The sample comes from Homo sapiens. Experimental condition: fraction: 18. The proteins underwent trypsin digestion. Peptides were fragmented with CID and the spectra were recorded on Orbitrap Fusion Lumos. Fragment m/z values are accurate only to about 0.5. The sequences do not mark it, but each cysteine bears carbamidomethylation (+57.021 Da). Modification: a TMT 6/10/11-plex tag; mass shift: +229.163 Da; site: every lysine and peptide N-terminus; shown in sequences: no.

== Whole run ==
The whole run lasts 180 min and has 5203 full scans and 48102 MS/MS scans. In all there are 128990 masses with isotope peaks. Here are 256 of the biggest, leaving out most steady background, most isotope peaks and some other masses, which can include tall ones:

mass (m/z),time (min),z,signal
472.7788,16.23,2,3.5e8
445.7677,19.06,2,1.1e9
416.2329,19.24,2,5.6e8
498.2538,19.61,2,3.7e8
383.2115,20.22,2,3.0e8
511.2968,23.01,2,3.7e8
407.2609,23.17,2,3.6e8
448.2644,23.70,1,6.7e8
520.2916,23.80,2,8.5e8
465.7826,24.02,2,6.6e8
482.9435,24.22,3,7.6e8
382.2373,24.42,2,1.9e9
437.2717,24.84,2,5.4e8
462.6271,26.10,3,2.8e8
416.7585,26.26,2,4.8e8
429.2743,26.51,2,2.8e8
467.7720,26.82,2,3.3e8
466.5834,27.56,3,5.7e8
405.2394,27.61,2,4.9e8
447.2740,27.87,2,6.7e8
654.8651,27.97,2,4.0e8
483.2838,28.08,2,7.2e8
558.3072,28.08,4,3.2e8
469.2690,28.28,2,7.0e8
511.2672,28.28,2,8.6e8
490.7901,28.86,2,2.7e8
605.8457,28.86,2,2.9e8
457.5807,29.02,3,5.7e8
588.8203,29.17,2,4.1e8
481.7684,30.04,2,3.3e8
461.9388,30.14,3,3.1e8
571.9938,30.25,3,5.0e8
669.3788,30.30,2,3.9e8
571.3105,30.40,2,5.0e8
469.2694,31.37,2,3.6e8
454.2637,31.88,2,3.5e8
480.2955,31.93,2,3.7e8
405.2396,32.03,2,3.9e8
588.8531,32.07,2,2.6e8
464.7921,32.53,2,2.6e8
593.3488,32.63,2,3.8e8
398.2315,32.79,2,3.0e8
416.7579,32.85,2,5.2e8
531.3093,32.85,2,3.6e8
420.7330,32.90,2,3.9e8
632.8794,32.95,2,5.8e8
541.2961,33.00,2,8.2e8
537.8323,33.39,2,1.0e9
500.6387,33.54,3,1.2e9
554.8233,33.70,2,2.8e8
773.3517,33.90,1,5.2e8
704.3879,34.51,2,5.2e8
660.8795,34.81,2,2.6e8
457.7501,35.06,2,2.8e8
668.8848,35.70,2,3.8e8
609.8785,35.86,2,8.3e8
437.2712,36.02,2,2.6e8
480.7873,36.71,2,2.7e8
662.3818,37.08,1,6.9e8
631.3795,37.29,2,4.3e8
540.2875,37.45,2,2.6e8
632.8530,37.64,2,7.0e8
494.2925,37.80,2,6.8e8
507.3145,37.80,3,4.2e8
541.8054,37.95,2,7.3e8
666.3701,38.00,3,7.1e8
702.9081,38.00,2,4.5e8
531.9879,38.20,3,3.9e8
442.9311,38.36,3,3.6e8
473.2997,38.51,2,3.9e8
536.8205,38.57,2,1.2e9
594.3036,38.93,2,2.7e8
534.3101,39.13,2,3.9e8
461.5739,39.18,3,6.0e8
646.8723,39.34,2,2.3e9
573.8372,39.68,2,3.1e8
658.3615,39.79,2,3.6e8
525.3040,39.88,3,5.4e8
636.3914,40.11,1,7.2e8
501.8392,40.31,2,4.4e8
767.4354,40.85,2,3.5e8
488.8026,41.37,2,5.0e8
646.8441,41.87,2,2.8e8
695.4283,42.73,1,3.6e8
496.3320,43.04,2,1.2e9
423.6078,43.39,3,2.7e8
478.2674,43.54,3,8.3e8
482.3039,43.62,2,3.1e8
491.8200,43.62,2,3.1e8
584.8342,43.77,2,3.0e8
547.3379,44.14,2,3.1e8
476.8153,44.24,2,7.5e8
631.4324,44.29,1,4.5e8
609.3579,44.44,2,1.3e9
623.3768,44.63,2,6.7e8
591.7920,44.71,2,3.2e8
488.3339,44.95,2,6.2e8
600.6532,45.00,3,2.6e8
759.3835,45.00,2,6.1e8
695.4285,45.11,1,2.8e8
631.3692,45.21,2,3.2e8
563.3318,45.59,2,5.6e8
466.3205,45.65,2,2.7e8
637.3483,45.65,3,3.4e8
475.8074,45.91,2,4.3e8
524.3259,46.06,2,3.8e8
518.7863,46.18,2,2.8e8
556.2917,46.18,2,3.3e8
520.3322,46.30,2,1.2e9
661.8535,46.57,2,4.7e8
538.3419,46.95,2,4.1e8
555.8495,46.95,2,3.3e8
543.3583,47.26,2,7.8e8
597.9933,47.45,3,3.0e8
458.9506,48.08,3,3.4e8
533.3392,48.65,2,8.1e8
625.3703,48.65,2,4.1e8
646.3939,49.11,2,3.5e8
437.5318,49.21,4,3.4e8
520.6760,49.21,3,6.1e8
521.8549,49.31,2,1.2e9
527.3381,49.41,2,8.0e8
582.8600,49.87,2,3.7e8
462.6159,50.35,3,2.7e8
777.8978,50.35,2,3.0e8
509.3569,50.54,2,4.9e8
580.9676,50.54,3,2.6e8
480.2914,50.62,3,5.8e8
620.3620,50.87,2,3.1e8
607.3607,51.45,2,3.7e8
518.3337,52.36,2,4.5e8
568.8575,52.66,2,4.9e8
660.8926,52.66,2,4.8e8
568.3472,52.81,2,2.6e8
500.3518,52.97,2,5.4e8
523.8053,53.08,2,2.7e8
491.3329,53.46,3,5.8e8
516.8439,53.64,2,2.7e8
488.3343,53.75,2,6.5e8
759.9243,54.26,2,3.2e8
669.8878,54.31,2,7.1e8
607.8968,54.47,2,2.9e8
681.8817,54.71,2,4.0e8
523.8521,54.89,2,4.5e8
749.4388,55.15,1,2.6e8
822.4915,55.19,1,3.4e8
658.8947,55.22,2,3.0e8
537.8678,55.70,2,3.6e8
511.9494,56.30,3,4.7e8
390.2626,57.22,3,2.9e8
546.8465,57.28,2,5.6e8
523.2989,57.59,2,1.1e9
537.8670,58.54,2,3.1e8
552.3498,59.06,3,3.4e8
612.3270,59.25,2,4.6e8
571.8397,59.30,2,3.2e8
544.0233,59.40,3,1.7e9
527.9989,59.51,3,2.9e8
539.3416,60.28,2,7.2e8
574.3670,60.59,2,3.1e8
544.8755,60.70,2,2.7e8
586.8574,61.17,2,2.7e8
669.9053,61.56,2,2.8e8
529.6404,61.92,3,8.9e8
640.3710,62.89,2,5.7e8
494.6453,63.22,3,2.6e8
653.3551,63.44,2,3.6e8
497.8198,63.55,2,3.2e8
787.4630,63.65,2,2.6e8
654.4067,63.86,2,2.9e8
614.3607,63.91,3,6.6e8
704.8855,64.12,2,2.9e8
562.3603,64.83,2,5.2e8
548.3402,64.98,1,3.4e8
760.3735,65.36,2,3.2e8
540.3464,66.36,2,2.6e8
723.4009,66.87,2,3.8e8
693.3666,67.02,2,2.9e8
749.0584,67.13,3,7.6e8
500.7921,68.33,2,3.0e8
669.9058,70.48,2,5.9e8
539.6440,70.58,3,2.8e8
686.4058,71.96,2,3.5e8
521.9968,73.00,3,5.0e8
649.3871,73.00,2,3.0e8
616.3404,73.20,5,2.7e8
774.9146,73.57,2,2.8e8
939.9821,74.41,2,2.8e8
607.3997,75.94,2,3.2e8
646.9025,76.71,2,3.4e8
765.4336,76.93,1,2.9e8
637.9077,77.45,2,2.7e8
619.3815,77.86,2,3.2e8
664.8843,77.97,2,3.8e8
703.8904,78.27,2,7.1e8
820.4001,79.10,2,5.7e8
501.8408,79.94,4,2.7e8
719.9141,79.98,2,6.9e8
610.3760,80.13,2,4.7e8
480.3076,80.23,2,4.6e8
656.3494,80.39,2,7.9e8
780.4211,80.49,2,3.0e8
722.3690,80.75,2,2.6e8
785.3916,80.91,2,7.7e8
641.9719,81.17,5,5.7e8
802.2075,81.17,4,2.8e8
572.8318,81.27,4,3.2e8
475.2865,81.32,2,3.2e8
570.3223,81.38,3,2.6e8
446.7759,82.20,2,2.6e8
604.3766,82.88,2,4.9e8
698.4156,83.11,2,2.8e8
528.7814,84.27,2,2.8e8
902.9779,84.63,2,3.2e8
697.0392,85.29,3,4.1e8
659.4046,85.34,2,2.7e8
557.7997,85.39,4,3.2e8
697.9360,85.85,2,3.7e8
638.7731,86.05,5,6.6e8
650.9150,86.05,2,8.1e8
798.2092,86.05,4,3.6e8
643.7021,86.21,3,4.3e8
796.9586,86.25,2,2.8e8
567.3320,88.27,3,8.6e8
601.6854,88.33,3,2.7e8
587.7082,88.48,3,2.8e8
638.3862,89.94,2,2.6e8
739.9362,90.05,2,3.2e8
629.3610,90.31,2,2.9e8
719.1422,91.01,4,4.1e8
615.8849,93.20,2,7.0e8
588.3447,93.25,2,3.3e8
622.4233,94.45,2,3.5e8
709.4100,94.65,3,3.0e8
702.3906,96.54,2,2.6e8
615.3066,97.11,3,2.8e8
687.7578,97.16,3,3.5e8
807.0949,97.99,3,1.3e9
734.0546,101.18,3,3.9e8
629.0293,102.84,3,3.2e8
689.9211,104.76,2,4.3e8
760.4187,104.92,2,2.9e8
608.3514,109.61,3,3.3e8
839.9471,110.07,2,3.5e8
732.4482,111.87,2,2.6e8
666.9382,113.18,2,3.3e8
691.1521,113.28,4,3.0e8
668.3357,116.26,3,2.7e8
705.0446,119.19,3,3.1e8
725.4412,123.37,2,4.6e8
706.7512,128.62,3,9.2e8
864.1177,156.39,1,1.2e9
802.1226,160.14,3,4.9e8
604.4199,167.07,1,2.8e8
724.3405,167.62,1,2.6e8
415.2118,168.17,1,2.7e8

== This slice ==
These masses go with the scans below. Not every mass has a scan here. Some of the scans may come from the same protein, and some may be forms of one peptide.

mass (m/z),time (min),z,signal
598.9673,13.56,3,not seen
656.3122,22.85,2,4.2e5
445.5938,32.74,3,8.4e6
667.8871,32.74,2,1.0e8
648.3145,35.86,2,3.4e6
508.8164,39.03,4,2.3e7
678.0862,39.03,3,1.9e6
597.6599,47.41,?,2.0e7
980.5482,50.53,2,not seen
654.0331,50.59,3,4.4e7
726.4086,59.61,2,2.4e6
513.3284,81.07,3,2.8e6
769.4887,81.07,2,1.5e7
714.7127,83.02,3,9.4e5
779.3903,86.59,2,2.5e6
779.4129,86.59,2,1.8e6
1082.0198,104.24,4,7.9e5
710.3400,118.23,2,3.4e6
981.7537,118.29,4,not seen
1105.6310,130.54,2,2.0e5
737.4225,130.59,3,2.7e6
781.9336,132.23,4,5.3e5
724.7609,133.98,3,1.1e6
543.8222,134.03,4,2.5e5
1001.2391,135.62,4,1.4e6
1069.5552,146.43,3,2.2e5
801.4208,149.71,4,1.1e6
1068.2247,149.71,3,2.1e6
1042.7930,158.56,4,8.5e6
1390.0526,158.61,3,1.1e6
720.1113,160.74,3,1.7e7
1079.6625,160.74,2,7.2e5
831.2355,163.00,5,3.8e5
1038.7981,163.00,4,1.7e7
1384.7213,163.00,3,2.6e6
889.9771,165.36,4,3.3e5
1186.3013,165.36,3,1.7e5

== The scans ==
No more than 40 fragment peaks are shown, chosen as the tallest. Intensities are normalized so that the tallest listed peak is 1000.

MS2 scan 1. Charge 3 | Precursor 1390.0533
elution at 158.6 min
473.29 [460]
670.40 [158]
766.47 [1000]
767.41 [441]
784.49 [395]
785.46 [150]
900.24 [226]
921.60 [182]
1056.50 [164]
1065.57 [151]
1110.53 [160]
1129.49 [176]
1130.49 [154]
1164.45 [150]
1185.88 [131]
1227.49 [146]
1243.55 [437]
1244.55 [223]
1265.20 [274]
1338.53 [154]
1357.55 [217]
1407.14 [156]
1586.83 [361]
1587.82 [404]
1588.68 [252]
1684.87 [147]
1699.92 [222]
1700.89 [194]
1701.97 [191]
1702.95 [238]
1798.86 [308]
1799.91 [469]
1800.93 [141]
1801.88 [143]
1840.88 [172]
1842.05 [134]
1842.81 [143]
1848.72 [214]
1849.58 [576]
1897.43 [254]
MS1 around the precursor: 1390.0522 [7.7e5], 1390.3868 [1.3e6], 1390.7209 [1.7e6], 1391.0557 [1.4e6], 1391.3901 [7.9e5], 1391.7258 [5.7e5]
Annotated peaks: y4 (473.29), y7 +PPV (766.47), y10 +DM(+15.99)T (1129.49), y11 +N (1243.55), y17++ (921.60), y22++ (1185.88), b4 (670.40), b5 +N (784.49), b8 +PDN (1110.53), b13 (1699.92), b14++ +V (900.24), b19++ (1164.45), b24++ (1407.14), b31++ (1798.86), b32++ +V (1848.72), y12-H2O (1338.53), b12 or y29++ (1586.83), y7 13C (767.41), b5 13C (785.46), y10 13C (1130.49), y11 13C (1244.55), b13 13C (1700.89)
Interpretation: TLILNPDNSFEILVDQSVVNSGNLLNDM(+15.99)TPPVNPSR
Certainty: fairly high, 90%
From: Calnexin (CANX, P27824)

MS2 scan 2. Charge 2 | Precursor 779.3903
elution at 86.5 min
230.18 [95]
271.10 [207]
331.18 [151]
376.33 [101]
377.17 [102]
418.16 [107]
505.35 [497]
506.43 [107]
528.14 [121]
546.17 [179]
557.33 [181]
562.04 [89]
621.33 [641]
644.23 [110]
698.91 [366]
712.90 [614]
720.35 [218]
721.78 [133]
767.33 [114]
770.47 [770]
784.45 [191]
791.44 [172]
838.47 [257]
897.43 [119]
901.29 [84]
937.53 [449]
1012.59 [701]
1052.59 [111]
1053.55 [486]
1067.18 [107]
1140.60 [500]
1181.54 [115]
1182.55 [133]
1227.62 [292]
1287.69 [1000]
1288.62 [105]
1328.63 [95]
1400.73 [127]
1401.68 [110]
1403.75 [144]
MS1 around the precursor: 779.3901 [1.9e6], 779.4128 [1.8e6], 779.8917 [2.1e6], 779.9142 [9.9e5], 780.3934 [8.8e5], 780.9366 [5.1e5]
Annotated peaks: y2 +HD (271.10), y3 +F (418.16), y4 +Q (546.17), y10 (1227.62), b1 +T (331.18), b3 +PE (557.33), b5 +LN (784.45), b6 +L (897.43), b7 +D (1012.59), b8 +Q (1140.60), b9 +F (1287.69), b10++ +H (712.90), y4-H2O (528.14), y5-NH3 (644.23), b5-NH3 (767.33), p-H2O++ (770.47), b9 13C (1288.62)
Interpretation: TPELNLDQFHD
Certainty: high, 99%
From: Calnexin (CANX, P27824)

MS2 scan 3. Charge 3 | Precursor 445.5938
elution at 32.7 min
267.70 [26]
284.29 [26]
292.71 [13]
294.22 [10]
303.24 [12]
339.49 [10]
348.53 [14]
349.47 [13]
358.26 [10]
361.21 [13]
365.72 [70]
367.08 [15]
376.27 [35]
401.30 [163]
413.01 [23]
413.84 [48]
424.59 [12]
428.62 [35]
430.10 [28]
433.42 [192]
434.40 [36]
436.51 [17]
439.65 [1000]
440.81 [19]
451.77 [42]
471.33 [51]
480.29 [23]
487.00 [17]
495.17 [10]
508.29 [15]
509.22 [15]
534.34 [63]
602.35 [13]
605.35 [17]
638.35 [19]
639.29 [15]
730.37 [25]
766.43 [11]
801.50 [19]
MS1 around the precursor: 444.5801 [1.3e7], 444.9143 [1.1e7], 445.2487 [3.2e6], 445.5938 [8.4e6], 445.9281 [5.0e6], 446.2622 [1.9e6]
Annotated peaks: y1 +K (376.27), y2 +G (433.42), y3 +T (534.34), y3++ (267.70), b5 (730.37), b5++ (365.72), b6++ +A (401.30), b7++ +T (451.77), b8++ +G (480.29), b8-H2O++ (471.33), p-H2O+++ (439.65), y2 13C (434.40)
Interpretation: DVSAQATGK
Certainty: high, 99%
From: Alanine--tRNA ligase, cytoplasmic (AARS1, P49588)

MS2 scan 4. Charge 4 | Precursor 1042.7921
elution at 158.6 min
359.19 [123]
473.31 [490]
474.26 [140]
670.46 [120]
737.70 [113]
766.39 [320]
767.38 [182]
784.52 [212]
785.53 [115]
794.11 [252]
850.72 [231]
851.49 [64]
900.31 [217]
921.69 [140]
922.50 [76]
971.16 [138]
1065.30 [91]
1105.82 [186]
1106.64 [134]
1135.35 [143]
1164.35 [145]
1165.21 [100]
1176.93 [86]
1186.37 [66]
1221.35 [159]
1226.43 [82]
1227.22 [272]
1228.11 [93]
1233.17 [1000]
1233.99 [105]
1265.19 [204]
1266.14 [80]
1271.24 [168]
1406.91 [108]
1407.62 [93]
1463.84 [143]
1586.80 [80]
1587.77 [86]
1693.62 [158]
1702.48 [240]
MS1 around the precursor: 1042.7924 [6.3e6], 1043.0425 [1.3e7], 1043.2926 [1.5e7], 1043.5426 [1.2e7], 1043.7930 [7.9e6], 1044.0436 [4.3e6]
The same neutral mass as scan 1, at another charge and at about the same time. Recurring here: that scan's b4, b5, b19++, b24++, y4, y7 and y17++.
Annotated peaks: y3 +PSR (359.19), y4 +N (473.31), y7 +PPV (766.39), y17++ (921.69), y18++ +V (971.16), b4 (670.46), b5 +N (784.52), b12++ (794.11), b17++ (1065.30), b19++ +VV (1164.35), b20++ +N (1221.35), b24++ (1406.91), b18-H2O++ (1105.82), y29++ or b12 (1586.80), y4 13C (474.26), y7 13C (767.38), b5 13C (785.53)
Interpretation: TLILNPDNSFEILVDQSVVNSGNLLNDM(+15.99)TPPVNPSR
Certainty: low, 60%
From: Calnexin (CANX, P27824), if the peptide is right

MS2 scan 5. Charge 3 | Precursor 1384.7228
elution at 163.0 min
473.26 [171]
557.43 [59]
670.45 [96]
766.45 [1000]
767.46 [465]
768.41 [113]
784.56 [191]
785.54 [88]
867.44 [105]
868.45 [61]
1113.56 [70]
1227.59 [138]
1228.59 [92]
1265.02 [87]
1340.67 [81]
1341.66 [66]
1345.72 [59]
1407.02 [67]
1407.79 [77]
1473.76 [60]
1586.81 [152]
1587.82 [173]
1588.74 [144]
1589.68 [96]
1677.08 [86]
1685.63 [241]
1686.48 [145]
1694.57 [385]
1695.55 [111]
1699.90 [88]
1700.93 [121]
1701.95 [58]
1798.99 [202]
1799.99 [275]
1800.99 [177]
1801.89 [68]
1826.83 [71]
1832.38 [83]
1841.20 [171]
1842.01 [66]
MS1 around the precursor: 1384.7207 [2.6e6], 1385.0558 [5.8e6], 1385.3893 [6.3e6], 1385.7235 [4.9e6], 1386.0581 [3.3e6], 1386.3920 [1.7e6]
Against scan 1, this peptide measures about 15.99 Da lighter. Recurring here: that scan's b4, b13, b24++, y4 and y7. Shifted by that mass: that scan's y10 to 1113.56, y11 to 1227.59.
Annotated peaks: y4 (473.26), y7 +PPV (766.45), y8 +T (867.44), y10 +DM (1113.56), y11 +N (1227.59), y12 +L (1340.67), b3 +TLI (557.43), b4 +L (670.45), b11 (1473.76), b12 +I (1586.81), b13 +L (1699.90), b14 +V (1798.99), b21++ (1265.02), b24++ +GNL (1407.02), b5 or y14++ (784.56), y7 13C (767.46), y8 13C (868.45), y11 13C (1228.59), y12 13C (1341.66), b12 13C (1587.82), b14 13C (1799.99)
Interpretation: TLILNPDNSFEILVDQSVVNSGNLLNDMTPPVNPSR
Certainty: fairly high, 90%
From: Calnexin (CANX, P27824)

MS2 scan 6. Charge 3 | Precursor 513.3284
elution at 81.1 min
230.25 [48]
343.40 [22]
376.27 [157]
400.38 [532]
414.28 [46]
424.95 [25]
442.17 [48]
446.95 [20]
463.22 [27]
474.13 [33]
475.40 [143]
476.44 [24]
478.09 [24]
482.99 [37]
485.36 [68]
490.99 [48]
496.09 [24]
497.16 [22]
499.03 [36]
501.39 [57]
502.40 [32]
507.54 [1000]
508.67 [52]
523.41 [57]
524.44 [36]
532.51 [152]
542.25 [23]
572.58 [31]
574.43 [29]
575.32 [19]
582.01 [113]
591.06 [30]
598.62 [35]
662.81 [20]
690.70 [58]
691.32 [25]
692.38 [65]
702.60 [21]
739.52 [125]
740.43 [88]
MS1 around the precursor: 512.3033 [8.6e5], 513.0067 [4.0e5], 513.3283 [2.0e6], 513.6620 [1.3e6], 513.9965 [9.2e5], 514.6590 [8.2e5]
Annotated peaks: y1 +K (376.27), y2 +V (475.40), y3 +V (574.43), y4 +Q (702.60), y5++ +P (400.38), y9++ (598.62), b1 +L (343.40), b5 (739.52), b8++ +PQV (532.51), b9++ +V (582.01), p-H2O+++ (507.54), y2 13C (476.44)
Interpretation: LPTPTPQVVK
Certainty: high, 99%
From: Isoform 4 of Microtubule-associated protein 4 (MAP4, P27816-4)

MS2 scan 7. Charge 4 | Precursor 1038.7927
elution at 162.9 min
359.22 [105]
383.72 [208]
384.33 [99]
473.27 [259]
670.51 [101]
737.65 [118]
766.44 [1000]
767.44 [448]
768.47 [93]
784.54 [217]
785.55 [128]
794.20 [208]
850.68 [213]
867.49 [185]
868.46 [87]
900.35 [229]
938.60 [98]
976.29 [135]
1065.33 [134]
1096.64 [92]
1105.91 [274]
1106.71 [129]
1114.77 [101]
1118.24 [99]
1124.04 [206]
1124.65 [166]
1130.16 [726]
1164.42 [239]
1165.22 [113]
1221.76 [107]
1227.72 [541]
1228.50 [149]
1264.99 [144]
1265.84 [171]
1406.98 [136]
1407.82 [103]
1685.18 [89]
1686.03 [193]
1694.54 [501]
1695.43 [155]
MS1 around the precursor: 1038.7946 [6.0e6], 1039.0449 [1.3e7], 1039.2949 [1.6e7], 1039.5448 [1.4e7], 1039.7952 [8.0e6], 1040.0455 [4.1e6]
Same neutral mass as scan 5, at another charge and at about the same time. The peaks in common include scan 5's b4, b21++, b24++, y4, y7 and y8.
Annotated peaks: y3 +PSR (359.22), y4 +N (473.27), y7 +PPV (766.44), y7++ (383.72), y8 +T (867.49), b4 (670.51), b5 +N (784.54), b11++ (737.65), b12++ +I (794.20), b13++ +L (850.68), b17++ (1065.33), b18++ +V (1114.77), b19++ +V (1164.42), b21++ +NS (1264.99), b24++ +GNL (1406.98), b18-H2O++ (1105.91), y31++ or b29-H2O++ (1685.18), y7 13C (767.44), b5 13C (785.55), y8 13C (868.46)
Interpretation: TLILNPDNSFEILVDQSVVNSGNLLNDMTPPVNPSR
Certainty: low, 60%
From: Calnexin (CANX, P27824), if the peptide is right

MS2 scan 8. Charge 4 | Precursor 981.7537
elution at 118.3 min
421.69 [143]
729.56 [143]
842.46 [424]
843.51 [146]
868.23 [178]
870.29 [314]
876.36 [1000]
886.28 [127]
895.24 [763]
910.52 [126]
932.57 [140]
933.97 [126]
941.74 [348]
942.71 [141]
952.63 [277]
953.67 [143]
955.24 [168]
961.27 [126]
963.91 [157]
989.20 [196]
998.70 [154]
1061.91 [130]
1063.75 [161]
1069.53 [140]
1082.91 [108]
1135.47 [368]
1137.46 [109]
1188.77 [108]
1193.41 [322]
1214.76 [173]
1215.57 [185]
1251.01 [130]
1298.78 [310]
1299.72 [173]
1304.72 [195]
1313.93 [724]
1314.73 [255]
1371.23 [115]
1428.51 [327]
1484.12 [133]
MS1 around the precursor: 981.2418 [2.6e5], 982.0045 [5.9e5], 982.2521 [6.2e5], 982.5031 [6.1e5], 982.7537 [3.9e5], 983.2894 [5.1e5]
Annotated peaks: y17++ (1063.75), y19++ +GS (1135.47), y21++ +GT (1214.76), y23++ +PT (1313.93), y23+++ (876.36), y24++ +D (1371.23), y26++ +GG (1428.51), y26+++ (952.63), b5 (729.56), b6 +I (842.46), b7 +V (941.74), b8 +Q (1069.53), b11 +GGD (1298.78), b33+++ (1251.01), y23-H2O++ (1304.72), b6 13C (843.51), b7 13C (942.71), b11 13C (1299.72)
Interpretation: VVPGFIVQGGDPTGTGSGGESIYGAPFKDEFHSR
Certainty: fairly high, 90%
From: Spliceosome-associated protein CWC27 homolog (CWC27, Q6UX04)

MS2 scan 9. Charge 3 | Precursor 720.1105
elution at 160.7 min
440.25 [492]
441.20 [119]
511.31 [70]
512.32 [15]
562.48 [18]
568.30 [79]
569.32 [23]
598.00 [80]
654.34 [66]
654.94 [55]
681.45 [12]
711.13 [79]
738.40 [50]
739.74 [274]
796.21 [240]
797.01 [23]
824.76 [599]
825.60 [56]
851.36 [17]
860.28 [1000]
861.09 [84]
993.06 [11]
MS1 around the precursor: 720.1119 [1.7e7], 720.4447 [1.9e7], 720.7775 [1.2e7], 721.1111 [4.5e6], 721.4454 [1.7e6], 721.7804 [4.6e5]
Annotated peaks: y4 (440.25), y5 +A (511.31), y6 +G (568.30), y7 +L (681.45), y8 +G (738.40), b10++ (598.00), b11++ +L (654.34), b12++ +L (711.13), b13++ +G (739.74), b14++ +L (796.21), b15++ +G (824.76), b16++ +A (860.28), y4 13C (441.20), y5 13C (512.32), y6 13C (569.32)
Interpretation: LVALSEPALALLGLGAPPAR
Certainty: fairly high, 90%
From: Protein adenylyltransferase SelO, mitochondrial (SELENOO, Q9BVL4)

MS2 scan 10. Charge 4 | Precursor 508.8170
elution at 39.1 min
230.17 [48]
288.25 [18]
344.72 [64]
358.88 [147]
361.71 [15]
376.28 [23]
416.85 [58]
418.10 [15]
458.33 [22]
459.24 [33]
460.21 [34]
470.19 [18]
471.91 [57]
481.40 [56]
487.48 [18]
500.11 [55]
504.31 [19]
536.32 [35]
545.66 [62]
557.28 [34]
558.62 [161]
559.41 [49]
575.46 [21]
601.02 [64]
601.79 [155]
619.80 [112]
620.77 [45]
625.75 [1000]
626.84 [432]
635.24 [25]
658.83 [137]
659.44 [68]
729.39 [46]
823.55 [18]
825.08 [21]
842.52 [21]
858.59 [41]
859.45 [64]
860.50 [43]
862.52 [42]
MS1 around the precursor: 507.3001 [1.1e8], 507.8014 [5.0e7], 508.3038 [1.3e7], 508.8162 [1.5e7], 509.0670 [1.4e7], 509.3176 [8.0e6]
Annotated peaks: y1 +K (376.28), y3++ +VK (416.85), y4++ +E (481.40), y7++ +PEE (658.83), y8+++ +K (558.62), b4++ (471.91), b5++ +E (536.32), b6++ +E (601.02), y6-H2O++ or y6-NH3++ (601.79)
Interpretation: EKPEEEVKK
Certainty: high, 99%
From: Spliceosome-associated protein CWC27 homolog (CWC27, Q6UX04)

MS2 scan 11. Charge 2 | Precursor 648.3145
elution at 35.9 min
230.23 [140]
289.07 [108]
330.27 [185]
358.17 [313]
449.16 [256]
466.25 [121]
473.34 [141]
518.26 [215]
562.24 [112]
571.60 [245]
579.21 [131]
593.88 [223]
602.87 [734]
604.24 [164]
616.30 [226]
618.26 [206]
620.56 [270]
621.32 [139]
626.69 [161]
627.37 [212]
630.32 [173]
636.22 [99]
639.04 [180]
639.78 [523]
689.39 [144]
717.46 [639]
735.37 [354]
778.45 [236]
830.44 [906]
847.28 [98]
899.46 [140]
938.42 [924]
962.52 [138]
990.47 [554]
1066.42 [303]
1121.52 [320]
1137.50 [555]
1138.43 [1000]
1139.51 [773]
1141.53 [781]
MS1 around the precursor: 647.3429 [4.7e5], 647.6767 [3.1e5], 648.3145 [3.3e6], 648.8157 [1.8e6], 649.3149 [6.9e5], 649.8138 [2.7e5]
Annotated peaks: y3 +CMR (466.25), y4 +L (579.21), y6 +QA (778.45), y7 +C (938.42), b1 +Q (358.17), b2 +C (518.26), b4 +QA (717.46), b5 +L (830.44), b6 +C (990.47), b7 +M (1121.52), y2-NH3 (289.07), y3-NH3 (449.16), y4-NH3 (562.24), a1 (330.27), a3 (618.26), a4 (689.39), a6 (962.52), p-H2O++ (639.78)
Interpretation: QCQALCMR
Certainty: high, 99%
From: Ras and Rab interactor 1 (RIN1, Q13671)

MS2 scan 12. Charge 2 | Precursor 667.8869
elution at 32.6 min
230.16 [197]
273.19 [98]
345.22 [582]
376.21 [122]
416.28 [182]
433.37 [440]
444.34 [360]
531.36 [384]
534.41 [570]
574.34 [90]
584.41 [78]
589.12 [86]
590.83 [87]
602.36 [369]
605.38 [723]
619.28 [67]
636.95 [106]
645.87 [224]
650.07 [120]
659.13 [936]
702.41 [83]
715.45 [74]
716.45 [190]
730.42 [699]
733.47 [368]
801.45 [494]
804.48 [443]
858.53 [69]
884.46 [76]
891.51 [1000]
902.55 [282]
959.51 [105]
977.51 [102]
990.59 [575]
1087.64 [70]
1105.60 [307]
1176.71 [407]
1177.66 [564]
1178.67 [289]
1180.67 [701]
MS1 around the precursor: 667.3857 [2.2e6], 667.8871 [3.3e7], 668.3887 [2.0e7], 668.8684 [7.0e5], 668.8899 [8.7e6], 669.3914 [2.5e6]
The same neutral mass as scan 3, in a different charge state and at about the same time. Recurring here: scan 3's b5, y1, y2 and y3.
Annotated peaks: y1 +K (376.21), y2 +G (433.37), y3 +T (534.41), y4 +A (605.38), y5 +Q (733.47), y6 +A (804.48), y7 +S (891.51), y8 +V (990.59), b1 +D (345.22), b2 +V (444.34), b3 +S (531.36), b4 +A (602.36), b5 +Q (730.42), b6 +A (801.45), b7 +T (902.55), b8 +G (959.51), y5-H2O (715.45), y5-NH3 (716.45), b4-H2O (584.41), b7-H2O (884.46), a4 (574.34), a5 (702.41), a2 or y2-NH3 (416.28), p-H2O++ (659.13)
Interpretation: DVSAQATGK
Certainty: high, 99%
From: Alanine--tRNA ligase, cytoplasmic (AARS1, P49588)

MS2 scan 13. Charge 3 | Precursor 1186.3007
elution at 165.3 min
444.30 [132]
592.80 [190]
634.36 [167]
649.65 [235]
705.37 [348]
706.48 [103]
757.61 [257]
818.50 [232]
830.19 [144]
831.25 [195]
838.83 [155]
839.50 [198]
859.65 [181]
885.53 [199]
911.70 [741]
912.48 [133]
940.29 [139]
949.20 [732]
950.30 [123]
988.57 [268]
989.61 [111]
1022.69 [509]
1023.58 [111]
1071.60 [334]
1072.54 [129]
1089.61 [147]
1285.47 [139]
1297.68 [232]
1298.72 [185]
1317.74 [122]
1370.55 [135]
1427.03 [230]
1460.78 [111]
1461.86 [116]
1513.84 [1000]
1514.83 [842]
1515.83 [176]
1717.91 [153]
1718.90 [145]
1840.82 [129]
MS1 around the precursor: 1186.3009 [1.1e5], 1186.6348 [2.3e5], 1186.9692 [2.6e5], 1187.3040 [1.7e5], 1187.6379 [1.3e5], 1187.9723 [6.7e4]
Annotated peaks: y3 +EEK (634.36), y4 +A (705.37), y5 +I (818.50), y7 +GL (988.57), y8 +T (1089.61), y10 +DL (1317.74), y12 +PV (1513.84), y12++ (757.61), y13++ +F (831.25), y14 +G (1717.91), y14++ (859.65), b2 +TI (444.30), b7 (885.53), b8 +W (1071.60), b10 +LL (1297.68), b11 +Y (1460.78), b15++ (949.20), b16++ +F (1022.69), b21++ (1285.47), b23++ +GL (1370.55), b24++ +I (1427.03), b14-H2O++ (911.70), b9++ or y9-H2O++ (592.80), y4 13C (706.48), y7 13C (989.61), b10 13C (1298.72), y12 13C (1514.83), y14 13C (1718.90)
Interpretation: TIPGDTAWLLYDTYGFPVDLTGLIAEEK
Certainty: high, 99%
From: Alanine--tRNA ligase, cytoplasmic (AARS1, P49588)

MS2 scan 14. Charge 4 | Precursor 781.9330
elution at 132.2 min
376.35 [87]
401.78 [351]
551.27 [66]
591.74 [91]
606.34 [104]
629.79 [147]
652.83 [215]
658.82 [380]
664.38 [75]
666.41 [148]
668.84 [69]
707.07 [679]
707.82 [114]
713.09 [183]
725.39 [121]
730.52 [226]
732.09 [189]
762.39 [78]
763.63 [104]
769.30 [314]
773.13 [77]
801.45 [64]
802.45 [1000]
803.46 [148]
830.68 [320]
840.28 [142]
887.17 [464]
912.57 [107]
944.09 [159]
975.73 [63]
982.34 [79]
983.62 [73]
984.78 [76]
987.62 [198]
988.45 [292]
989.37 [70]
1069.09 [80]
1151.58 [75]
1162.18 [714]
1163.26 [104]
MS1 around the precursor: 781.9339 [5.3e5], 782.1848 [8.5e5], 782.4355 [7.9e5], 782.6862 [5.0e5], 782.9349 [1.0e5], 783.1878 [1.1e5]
Annotated peaks: no assignments
Interpretation: not identified

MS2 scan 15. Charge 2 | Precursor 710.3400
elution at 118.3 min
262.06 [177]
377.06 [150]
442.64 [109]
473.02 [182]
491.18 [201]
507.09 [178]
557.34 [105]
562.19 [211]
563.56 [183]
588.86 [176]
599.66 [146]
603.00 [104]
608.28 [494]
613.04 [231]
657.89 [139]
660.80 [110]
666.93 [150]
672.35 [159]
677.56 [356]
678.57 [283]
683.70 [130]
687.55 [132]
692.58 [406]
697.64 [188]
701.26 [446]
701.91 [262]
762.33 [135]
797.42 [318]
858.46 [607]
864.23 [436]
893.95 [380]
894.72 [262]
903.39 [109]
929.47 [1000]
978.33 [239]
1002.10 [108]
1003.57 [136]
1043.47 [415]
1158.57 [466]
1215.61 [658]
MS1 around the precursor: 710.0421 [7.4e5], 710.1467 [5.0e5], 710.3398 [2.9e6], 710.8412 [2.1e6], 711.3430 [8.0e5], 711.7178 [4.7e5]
Annotated peaks: y2 +GW (262.06), y3 +D (377.06), y4 +N (491.18), y5 +A (562.19), y8 +DDW (978.33), b3 +IVD (557.34), b4 +D (672.35), b5 +W (858.46), b6 +A (929.47), b7 +N (1043.47), b8 +D (1158.57), b9 +G (1215.61), p-H2O++ (701.26)
Interpretation: IVDDWANDGW
Certainty: high, 99%
From: Calnexin (CANX, P27824)

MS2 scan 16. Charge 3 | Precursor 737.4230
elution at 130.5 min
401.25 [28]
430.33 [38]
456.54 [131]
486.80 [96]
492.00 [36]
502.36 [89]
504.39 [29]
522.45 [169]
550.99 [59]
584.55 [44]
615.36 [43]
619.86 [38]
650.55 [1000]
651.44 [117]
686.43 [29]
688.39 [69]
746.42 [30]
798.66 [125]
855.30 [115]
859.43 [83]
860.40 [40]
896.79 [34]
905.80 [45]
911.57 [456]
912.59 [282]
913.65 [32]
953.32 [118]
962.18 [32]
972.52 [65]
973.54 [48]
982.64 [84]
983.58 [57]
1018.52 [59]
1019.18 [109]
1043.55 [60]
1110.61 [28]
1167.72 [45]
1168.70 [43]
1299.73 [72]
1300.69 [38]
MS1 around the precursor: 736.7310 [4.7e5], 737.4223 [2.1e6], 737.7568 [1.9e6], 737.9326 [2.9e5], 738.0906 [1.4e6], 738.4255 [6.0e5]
Annotated peaks: y3 +LLR (401.25), y4 +T (502.36), y6 +AL (686.43), y8 +PQ (911.57), y8++ (456.54), y9 +A (982.64), y9++ (492.00), y10 +Q (1110.61), y11 +G (1167.72), y11++ (584.55), y12++ +A (619.86), b4 (746.42), b5 +L (859.43), b6 +L (972.52), b6++ (486.80), b7 +A (1043.55), b7++ (522.45), b10 +GQA (1299.73), b10++ (650.55), b13++ +PQA (798.66), b14++ +L (855.30), b16++ +TL (962.18), b17++ +L (1018.52), b16-H2O++ (953.32), b5 13C (860.40), y8 13C (912.59), b6 13C (973.54), y9 13C (983.58), b10 13C (1300.69)
Interpretation: IQDCLLAGQAPQALTLLR
Certainty: high, 99%
From: Protein timeless homolog (TIMELESS, Q9UNS1)

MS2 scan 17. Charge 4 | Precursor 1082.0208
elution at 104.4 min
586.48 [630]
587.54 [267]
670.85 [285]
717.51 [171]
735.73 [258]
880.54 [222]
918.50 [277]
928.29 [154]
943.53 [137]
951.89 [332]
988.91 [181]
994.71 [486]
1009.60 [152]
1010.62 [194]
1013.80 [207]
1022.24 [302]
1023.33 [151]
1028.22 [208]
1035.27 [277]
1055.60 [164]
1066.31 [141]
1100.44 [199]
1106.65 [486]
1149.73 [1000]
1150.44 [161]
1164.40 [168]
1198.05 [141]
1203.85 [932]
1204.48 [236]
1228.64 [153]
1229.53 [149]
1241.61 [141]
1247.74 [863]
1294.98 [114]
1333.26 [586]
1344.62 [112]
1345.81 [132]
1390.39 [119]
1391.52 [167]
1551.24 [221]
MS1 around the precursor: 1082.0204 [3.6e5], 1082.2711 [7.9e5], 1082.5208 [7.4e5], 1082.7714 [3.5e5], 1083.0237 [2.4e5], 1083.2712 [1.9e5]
Annotated peaks: y3 +PIK (586.48), y4 +M (717.51), y5 +Y (880.54), y6 +E (1009.60), y9 +TYA (1344.62), y30+++ (1333.26), b8++ (670.85), b9++ +E (735.73), b14++ (1035.27), b16++ +EE (1164.40), b17++ +E (1228.64), b20++ +MGH (1391.52), b21+++ +A (951.89), b22+++ +E (994.71), b25+++ +TYA (1106.65), b27+++ +EY (1203.85), y16-H2O++ (1055.60), y3 13C (587.54)
Interpretation: VPVVKEDDEPEEEDEEEMGHAETYAEYMPIK
Certainty: fairly high, 90%
From: Protein strawberry notch homolog 1 (SBNO1, A3KN83)

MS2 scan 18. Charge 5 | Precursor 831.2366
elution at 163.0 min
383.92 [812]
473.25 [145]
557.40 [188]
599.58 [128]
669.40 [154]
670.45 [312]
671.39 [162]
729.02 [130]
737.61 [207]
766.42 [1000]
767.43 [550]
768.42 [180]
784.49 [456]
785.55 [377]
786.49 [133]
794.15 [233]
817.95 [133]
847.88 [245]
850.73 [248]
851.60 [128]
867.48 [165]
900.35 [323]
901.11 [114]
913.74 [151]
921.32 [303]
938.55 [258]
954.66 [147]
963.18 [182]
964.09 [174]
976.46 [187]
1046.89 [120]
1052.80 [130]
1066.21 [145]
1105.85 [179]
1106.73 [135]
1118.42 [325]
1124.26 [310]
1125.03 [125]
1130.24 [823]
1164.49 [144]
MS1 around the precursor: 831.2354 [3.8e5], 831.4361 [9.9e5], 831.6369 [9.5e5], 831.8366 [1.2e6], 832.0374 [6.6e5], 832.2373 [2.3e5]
The same neutral mass as scan 5, at another charge and at about the same time. Recurring here: scan 5's b3, b4, y4, y7 and y8.
Annotated peaks: y4 (473.25), y6 +PV (669.40), y7 +P (766.42), y7++ (383.92), y8 +T (867.48), y17++ (913.74), y18++ +V (963.18), b3 +TLI (557.40), b4 +L (670.45), b5 +N (784.49), b19++ (1164.49), b18-H2O++ (1105.85), b4 13C (671.39), y7 13C (767.43)
Interpretation: TLILNPDNSFEILVDQSVVNSGNLLNDMTPPVNPSR
Certainty: fairly high, 90%
From: Calnexin (CANX, P27824)

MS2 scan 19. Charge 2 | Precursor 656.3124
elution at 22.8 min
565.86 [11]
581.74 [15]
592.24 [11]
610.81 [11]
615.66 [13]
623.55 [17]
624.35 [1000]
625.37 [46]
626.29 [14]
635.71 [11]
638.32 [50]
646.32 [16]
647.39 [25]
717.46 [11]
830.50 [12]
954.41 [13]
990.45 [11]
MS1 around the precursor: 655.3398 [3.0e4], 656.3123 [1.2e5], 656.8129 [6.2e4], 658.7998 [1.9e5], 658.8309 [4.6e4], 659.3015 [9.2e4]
Annotated peaks: b5 (830.50), p-H2O++ (647.39)
Interpretation: QCQALCM(+15.99)R
Certainty: fairly high, 90%
From: Ras and Rab interactor 1 (RIN1, Q13671)

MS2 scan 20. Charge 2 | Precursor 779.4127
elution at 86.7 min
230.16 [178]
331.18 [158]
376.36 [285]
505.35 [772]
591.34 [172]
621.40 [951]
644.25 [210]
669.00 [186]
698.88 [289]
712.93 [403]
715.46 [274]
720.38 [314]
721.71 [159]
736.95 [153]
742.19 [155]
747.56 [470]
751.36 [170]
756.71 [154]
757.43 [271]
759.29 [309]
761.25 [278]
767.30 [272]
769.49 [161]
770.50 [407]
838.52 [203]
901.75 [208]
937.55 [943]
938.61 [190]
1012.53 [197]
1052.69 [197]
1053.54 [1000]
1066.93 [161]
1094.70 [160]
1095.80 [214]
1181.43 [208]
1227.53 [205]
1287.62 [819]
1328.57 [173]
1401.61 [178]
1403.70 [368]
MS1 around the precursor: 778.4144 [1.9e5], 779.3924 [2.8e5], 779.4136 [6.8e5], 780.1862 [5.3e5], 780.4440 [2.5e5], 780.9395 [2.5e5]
Annotated peaks: y1 +K (376.36), y2 +E (505.35), y4 +FD (767.30), y5 +A (838.52), y6 +V (937.55), y7 +D (1052.69), y8++ +E (591.34), b3 +FED (621.40), b4 +V (720.38), b7 +AFD (1053.54), p-H2O++ (770.50), y6 13C (938.61)
Interpretation: FEDVAFDEK
Certainty: high, 99%
From: Protein disulfide-isomerase (P4HB, P07237)

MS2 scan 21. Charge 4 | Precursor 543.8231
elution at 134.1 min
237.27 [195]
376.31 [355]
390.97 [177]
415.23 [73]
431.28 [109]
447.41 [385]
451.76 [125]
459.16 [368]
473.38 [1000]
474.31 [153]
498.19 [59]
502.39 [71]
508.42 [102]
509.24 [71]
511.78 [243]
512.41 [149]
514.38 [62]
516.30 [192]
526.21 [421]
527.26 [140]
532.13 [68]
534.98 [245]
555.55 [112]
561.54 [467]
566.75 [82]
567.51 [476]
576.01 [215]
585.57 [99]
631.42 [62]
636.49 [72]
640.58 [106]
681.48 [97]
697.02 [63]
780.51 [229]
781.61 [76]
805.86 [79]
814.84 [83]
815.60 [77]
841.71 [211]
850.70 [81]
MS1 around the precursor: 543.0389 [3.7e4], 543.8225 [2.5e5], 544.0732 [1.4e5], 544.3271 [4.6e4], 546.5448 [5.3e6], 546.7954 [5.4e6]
Annotated peaks: y1 +K (376.31), y2 +P (473.38), y2++ (237.27), y6++ (451.76), y7++ +T (502.39), y8++ +F (576.01), y9++ +E (640.58), y10++ +I (697.02), b4 (681.48), b5 +V (780.51), b6++ +I (447.41), b7++ +E (511.78), b8++ +F (585.57), b12++ (814.84), b13++ +A (850.70), y9-H2O++ (631.42), b13-H2O++ (841.71), y2 13C (474.31), b5 13C (781.61)
Interpretation: QLPLVIEFTEQTAPK
Certainty: high, 99%
From: Protein disulfide-isomerase (P4HB, P07237)

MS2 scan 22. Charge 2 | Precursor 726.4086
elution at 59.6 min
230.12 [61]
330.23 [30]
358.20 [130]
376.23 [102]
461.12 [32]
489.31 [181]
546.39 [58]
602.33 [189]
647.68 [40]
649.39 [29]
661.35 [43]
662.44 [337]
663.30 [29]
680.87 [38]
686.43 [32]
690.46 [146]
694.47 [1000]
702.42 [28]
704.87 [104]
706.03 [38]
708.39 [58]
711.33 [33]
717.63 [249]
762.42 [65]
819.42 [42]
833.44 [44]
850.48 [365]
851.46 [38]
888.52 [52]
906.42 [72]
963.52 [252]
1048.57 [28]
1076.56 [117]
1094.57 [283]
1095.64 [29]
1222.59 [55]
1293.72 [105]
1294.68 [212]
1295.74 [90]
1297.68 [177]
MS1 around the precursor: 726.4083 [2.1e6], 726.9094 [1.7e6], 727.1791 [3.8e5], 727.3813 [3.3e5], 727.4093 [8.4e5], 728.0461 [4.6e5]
Annotated peaks: y1 +K (376.23), y3 +GL (546.39), y5 +GS (690.46), y6 +C (850.48), y7 +I (963.52), y8 +M (1094.57), b1 +Q (358.20), b3 +MI (602.33), b4 +C (762.42), b5 +G (819.42), b6 +S (906.42), b8 +GL (1076.56), y6-NH3 (833.44), b6-H2O (888.52), a1 (330.23), a8 (1048.57), b2 or y2 (489.31), p-H2O++ (717.63), y6 13C (851.46), y8 13C (1095.64)
Interpretation: QMICGSGLK
Certainty: high, 99%
From: Acetyl-CoA acetyltransferase, cytosolic (ACAT2, Q9BWD1)

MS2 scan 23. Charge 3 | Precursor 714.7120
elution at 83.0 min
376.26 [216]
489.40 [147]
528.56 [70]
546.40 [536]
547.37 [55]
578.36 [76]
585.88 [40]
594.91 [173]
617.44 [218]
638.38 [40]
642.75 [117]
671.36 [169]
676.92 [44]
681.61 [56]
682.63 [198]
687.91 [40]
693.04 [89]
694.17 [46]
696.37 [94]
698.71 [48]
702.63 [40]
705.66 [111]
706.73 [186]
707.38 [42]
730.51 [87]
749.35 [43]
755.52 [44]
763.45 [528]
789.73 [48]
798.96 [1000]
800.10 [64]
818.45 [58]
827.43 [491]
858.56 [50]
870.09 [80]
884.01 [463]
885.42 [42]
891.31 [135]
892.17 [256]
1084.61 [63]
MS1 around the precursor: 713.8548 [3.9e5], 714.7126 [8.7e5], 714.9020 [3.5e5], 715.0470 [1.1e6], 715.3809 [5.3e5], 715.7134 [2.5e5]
Annotated peaks: y1 +K (376.26), y2 +L (489.40), y3 +G (546.40), y4 +A (617.44), y5 +L (730.51), y7 +GA (858.56), b8++ (578.36), b9++ +E (642.75), b10++ +G (671.36), b11++ +A (706.73), b12++ +L (763.45), b15++ +AGL (884.01), y13++ or b13++ (798.96), y14++ or b14++ (827.43), y3 13C (547.37)
Interpretation: CVGHEEDVEGALAGLK
Certainty: high, 99%
From: Cell division cycle-associated protein 4 (CDCA4, Q9BXL8)

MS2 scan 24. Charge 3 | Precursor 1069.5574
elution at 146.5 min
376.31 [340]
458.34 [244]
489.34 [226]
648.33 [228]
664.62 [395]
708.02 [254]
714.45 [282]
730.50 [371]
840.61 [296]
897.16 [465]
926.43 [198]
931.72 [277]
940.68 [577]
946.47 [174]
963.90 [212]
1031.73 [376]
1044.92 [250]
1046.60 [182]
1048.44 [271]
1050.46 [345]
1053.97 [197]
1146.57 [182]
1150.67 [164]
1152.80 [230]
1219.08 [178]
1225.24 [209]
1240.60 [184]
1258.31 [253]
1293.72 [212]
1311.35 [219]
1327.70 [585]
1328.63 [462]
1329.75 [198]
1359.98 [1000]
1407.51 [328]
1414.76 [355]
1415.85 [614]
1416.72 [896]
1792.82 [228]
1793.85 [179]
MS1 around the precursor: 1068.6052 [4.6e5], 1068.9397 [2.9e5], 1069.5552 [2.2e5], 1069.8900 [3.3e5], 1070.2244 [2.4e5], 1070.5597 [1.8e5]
Annotated peaks: y1 +K (376.31), y2 +L (489.34), y4 +QL (730.50), y9 (1327.70), y9++ (664.62), y10 +S (1414.76), y10++ (708.02), y16++ (1031.73), b2 +EV (458.34), b3 +W(+3.99) (648.33), b7 (1046.60), b13++ (840.61), b14 +I (1792.82), b14++ (897.16), b15++ +S (940.68), b17++ +PE (1053.97), b22++ (1359.98), b15-H2O++ (931.72), b23-H2O++ (1407.51), y23-H2O++ or b23++ (1415.85), y9 13C (1328.63), b14 13C (1793.85)
Interpretation: EVW(+3.99)PEGDVFGSQDISPEEEIQLLK
Certainty: low, 40%
From: Protein timeless homolog (TIMELESS, Q9UNS1), if the peptide is right

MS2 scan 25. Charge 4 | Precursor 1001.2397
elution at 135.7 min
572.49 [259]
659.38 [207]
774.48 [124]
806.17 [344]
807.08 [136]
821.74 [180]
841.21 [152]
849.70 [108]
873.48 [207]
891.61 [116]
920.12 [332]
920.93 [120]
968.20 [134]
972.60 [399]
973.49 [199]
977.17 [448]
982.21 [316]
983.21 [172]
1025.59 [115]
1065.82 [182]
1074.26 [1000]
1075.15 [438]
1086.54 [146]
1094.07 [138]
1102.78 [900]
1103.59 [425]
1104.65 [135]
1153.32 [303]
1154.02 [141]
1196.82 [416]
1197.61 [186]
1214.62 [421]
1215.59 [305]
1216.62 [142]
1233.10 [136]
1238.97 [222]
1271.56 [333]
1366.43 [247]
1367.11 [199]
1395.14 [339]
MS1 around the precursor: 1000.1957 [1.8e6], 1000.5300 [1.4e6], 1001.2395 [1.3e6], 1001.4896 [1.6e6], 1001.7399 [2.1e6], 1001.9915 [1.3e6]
Annotated peaks: y5 (659.38), y14++ (821.74), y17++ +PGS(+79.97) (982.21), y18++ +S (1025.59), y19++ +P (1074.26), y21++ +TG (1153.32), y22++ +S (1196.82), y25++ +PEL (1366.43), y26++ +G (1395.14), b5 (774.48), b6 +V (873.48), b7 +V (972.60), b8 +N (1086.54), b9++ +G (572.49), b10 +A (1214.62), b11 +G (1271.56), b18-H2O++ (968.20), y20++ or y9 (1102.78), b7 13C (973.49)
Interpretation: FPGDQVVNGAGPELSTGPSPGS(+79.97)PTLDIDQSIEQLNR
Certainty: low, 55%
Could also be: FPGDQVVNGAGPELSTGPS(+79.97)PGSPTLDIDQSIEQLNR - very low, 25%
From: Tensin-3 (TNS3, Q68CZ2), if the peptide is right

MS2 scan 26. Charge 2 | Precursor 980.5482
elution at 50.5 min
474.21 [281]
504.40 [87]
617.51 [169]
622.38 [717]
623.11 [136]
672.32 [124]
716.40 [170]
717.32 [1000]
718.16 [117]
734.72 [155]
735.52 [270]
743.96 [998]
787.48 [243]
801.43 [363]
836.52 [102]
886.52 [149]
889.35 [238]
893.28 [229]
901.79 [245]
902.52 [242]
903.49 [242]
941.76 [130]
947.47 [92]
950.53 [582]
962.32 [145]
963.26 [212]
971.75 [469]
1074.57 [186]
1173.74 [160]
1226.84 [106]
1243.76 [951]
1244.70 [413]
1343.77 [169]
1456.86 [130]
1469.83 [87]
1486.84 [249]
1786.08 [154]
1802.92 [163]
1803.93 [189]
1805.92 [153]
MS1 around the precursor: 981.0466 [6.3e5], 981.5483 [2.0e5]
Annotated peaks: y4 (504.40), y5 +L (617.51), y6 +V (716.40), y7 +A (787.48), y8 +V (886.52), y9 +K (1243.76), y9++ (622.38), y11 +QD (1486.84), y11++ (743.96), y12++ +D (801.43), b2 +ED (474.21), b4 +QD (717.32), b5 +K (1074.57), b6 +V (1173.74), b8 +AV (1343.77), b9 +L (1456.86), b11++ +SQ (836.52), b12 +N (1786.08), y11-NH3 (1469.83), p-H2O++ (971.75), b4 13C (718.16)
Interpretation: EDQDKVAVLSQNR
Certainty: high, 99%
From: Acetyl-CoA acetyltransferase, cytosolic (ACAT2, Q9BWD1)

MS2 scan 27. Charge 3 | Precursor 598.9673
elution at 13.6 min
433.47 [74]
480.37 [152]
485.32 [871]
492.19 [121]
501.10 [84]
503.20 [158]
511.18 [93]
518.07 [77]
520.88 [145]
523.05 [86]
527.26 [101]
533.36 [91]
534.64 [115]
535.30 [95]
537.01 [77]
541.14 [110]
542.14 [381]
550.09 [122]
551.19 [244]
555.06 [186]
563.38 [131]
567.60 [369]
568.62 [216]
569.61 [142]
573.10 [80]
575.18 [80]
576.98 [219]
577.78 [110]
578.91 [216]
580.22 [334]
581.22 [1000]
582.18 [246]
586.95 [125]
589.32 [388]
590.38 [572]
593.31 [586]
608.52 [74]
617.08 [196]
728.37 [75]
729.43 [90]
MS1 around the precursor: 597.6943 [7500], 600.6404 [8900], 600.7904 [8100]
Annotated peaks: no assignments
Interpretation: none found

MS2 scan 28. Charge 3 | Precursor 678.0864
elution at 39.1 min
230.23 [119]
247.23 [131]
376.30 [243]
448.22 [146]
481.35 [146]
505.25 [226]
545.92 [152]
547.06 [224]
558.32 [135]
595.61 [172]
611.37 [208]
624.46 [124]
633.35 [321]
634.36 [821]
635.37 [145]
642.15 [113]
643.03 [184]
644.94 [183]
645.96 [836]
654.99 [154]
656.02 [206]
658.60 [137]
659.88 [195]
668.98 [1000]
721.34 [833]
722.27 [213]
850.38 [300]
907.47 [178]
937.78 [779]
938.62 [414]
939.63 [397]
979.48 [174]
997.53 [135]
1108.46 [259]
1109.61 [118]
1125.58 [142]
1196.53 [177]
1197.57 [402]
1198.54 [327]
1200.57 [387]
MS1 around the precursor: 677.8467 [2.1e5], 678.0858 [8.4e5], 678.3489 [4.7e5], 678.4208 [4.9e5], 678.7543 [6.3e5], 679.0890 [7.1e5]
Annotated peaks: y1 +K (376.30), y4++ +EVK (481.35), y5++ +E (545.92), b6 (1200.57)
Interpretation: EKPEEEVKK
Certainty: fairly high, 90%
From: Spliceosome-associated protein CWC27 homolog (CWC27, Q6UX04)

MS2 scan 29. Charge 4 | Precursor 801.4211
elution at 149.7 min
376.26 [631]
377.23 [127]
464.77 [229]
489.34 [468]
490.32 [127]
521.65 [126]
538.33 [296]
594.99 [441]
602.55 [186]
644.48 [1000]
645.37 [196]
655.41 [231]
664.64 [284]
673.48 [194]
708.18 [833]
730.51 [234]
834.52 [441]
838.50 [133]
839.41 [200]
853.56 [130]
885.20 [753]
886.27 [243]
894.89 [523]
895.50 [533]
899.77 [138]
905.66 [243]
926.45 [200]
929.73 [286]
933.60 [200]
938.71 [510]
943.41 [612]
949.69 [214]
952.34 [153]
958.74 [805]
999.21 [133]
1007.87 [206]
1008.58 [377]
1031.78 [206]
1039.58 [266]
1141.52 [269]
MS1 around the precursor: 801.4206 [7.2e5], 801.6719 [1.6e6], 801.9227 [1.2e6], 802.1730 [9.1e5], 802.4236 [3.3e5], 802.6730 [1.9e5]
Annotated peaks: y1 +K (376.26), y2 +L (489.34), y3 +L (602.55), y4 +Q (730.51), y10++ (708.18), y16++ (1031.78), b3 +EVW (644.48), b8 (1141.52), b10++ +FG (673.48), b13++ +SQD (838.50), b14++ +I (894.89), b15++ +S (938.71), y14++ or b15-H2O++ (929.73), y1 13C (377.23), y2 13C (490.32), b3 13C (645.37)
Interpretation: EVWPEGDVFGSQDISPEEEIQLLK
Certainty: fairly high, 90%
From: Protein timeless homolog (TIMELESS, Q9UNS1)

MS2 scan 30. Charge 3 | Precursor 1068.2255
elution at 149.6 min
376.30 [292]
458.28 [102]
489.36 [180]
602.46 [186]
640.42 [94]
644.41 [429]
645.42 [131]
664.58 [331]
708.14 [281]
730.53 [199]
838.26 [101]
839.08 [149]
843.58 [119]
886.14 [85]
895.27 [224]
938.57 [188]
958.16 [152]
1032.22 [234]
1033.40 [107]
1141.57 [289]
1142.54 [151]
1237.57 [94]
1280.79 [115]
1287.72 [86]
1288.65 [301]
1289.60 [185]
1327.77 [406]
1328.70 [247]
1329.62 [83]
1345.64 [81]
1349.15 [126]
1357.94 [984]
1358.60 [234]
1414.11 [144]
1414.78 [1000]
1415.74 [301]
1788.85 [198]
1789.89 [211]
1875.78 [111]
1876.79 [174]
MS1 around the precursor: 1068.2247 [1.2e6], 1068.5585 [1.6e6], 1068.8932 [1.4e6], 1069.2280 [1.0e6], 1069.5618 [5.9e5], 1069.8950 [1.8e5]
Same neutral mass as scan 29, in a different charge state and at about the same time. Recurring here: that scan's b13++, b14++, b15++, y1, y2, y3, y4 and y10++.
Annotated peaks: y1 +K (376.30), y2 +L (489.36), y3 +L (602.46), y4 +Q (730.53), y5 +I (843.58), y9 (1327.77), y9++ (664.58), y10 +S (1414.78), y10++ (708.14), y15++ (958.16), b2 +EV (458.28), b3 +W (644.41), b8 (1141.57), b9 +F (1288.65), b10 +G (1345.64), b13++ +SQD (838.26), b14 +I (1788.85), b14++ (895.27), b15 +S (1875.78), b15++ (938.57), b20++ (1237.57), b22++ +QL (1357.94), y13++ or b14-H2O++ (886.14), b22-H2O++ or b22-NH3++ (1349.15), b3 13C (645.42), b8 13C (1142.54), b9 13C (1289.60), y9 13C (1328.70), y10 13C (1415.74), b14 13C (1789.89)
Interpretation: EVWPEGDVFGSQDISPEEEIQLLK
Certainty: high, 99%
From: Protein timeless homolog (TIMELESS, Q9UNS1)

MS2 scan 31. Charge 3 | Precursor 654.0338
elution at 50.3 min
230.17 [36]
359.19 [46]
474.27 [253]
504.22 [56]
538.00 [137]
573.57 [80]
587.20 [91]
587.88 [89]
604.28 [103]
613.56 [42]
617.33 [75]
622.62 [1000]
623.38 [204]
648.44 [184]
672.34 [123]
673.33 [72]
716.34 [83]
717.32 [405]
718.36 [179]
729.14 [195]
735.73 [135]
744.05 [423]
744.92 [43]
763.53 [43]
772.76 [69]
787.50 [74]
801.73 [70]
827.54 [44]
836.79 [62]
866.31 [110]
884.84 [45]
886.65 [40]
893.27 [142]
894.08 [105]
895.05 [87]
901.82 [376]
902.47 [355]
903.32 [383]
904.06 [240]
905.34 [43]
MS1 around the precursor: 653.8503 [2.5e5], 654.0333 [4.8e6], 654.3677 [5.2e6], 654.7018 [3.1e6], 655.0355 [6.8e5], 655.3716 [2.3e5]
Same neutral mass as scan 26, in a different charge state and at about the same time. Recurring here: that scan's y4, y5, y6, y7, y8, y9++, y11++ and y12++.
Annotated peaks: y4 (504.22), y5 +L (617.33), y6 +V (716.34), y7 +A (787.50), y8 +V (886.65), y9++ +K (622.62), y11++ +QD (744.05), y12++ +D (801.73), b1 +E (359.19), b2 +D (474.27), b4 +QD (717.32), b5++ +K (538.00), b6++ +V (587.20), b8++ +AV (672.34), b9++ +L (729.14), b10++ +S (772.76), b11++ +Q (836.79), b12++ +N (893.27), b10-H2O++ (763.53), b11-H2O++ (827.54), p-H2O+++ (648.44), b4 13C (718.36)
Interpretation: EDQDKVAVLSQNR
Certainty: high, 99%
From: Acetyl-CoA acetyltransferase, cytosolic (ACAT2, Q9BWD1)

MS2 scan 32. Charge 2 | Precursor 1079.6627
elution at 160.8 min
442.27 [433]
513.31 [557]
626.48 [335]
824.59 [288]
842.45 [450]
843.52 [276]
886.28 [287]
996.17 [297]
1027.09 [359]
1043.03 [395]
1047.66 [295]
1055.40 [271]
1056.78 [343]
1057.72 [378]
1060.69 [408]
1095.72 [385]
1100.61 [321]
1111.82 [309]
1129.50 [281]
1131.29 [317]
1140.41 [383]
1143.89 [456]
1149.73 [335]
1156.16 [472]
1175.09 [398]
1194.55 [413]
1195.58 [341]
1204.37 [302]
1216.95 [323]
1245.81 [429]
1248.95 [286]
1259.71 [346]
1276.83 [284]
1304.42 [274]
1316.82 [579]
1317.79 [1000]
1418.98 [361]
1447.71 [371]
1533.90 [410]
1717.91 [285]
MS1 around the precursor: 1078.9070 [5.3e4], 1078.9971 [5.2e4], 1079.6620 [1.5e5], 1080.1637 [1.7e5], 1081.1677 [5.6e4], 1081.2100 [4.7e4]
Annotated peaks: y14 (1316.82), b2 +LV (442.27), b3 +A (513.31), b4 +L (626.48), b6 +SE (842.45), b10 (1194.55), b6-H2O (824.59), b6 13C (843.52), b10 13C (1195.58)
Interpretation: LVALSEPALALLGLGAPPAR
Certainty: fairly high, 90%
From: Protein adenylyltransferase SelO, mitochondrial (SELENOO, Q9BVL4)

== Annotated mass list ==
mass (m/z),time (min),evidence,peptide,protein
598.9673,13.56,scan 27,no label,-
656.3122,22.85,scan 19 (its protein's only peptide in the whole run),QCQALCM(+15.99)R,RIN1 (rests on one peptide)
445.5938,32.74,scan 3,DVSAQATGK,AARS1
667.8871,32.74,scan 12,DVSAQATGK,AARS1
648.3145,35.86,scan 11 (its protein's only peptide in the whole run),QCQALCMR,RIN1 (rests on one peptide)
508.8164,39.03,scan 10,EKPEEEVKK,CWC27
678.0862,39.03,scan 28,EKPEEEVKK,CWC27
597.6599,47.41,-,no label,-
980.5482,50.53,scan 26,EDQDKVAVLSQNR,ACAT2
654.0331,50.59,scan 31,EDQDKVAVLSQNR,ACAT2
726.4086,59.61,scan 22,QMICGSGLK,ACAT2
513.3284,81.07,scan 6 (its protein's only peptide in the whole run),LPTPTPQVVK,MAP4 (rests on one peptide)
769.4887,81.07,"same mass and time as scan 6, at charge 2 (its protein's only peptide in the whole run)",LPTPTPQVVK,MAP4 (rests on one peptide)
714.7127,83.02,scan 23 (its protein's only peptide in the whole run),CVGHEEDVEGALAGLK,CDCA4 (rests on one peptide)
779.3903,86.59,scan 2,TPELNLDQFHD,CANX
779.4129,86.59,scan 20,FEDVAFDEK,P4HB
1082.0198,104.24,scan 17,VPVVKEDDEPEEEDEEEMGHAETYAEYMPIK,SBNO1
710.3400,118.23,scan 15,IVDDWANDGW,CANX
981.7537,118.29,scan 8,VVPGFIVQGGDPTGTGSGGESIYGAPFKDEFHSR,CWC27
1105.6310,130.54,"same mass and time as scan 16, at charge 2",IQDCLLAGQAPQALTLLR,TIMELESS
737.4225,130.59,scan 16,IQDCLLAGQAPQALTLLR,TIMELESS
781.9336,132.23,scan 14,no label,-
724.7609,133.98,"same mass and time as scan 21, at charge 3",QLPLVIEFTEQTAPK,P4HB
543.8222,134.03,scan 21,QLPLVIEFTEQTAPK,P4HB
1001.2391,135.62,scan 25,FPGDQVVNGAGPELSTGPSPGS(+79.97)PTLDIDQSIEQLNR (uncertain),"TNS3, if the peptide is right"
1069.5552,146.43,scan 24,EVW(+3.99)PEGDVFGSQDISPEEEIQLLK (only a guess),"TIMELESS, if the peptide is right"
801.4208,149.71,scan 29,EVWPEGDVFGSQDISPEEEIQLLK,TIMELESS
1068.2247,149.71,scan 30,EVWPEGDVFGSQDISPEEEIQLLK,TIMELESS
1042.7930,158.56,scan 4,TLILNPDNSFEILVDQSVVNSGNLLNDM(+15.99)TPPVNPSR (uncertain),"CANX, if the peptide is right"
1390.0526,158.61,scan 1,TLILNPDNSFEILVDQSVVNSGNLLNDM(+15.99)TPPVNPSR,CANX
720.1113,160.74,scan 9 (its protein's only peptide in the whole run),LVALSEPALALLGLGAPPAR,SELENOO (rests on one peptide)
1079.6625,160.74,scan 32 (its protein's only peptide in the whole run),LVALSEPALALLGLGAPPAR,SELENOO (rests on one peptide)
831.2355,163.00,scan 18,TLILNPDNSFEILVDQSVVNSGNLLNDMTPPVNPSR,CANX
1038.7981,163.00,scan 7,TLILNPDNSFEILVDQSVVNSGNLLNDMTPPVNPSR (uncertain),"CANX, if the peptide is right"
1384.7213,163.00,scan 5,TLILNPDNSFEILVDQSVVNSGNLLNDMTPPVNPSR,CANX
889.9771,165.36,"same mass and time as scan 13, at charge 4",TIPGDTAWLLYDTYGFPVDLTGLIAEEK,AARS1
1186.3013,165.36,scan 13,TIPGDTAWLLYDTYGFPVDLTGLIAEEK,AARS1

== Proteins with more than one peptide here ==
- Scans 1, 2, 5, 15 and 18: 3 peptides of Calnexin (CANX, P27824). These scans cover residues 171-181, 239-274 and 446-455 of its 592 residues. Scans 4 and 7 may belong here too.
- Scans 3, 12 and 13: 2 peptides of Alanine--tRNA ligase, cytoplasmic (AARS1, P49588). These scans cover residues 405-432 and 935-943 of its 968 residues.
- Scans 8, 10 and 28: 2 peptides of Spliceosome-associated protein CWC27 homolog (CWC27, Q6UX04). These scans cover residues 57-90 and 185-193 of its 472 residues.
- Scans 16, 29 and 30: 2 peptides of Protein timeless homolog (TIMELESS, Q9UNS1). These scans cover residues 603-620 and 624-647 of its 1208 residues. Scan 24 may belong here too.
- Scans 20 and 21: 2 peptides of Protein disulfide-isomerase (P4HB, P07237). These scans cover residues 233-247 and 377-385 of its 508 residues.
- Scans 22, 26 and 31: 2 peptides of Acetyl-CoA acetyltransferase, cytosolic (ACAT2, Q9BWD1). These scans cover residues 89-97 and 176-188 of its 397 residues.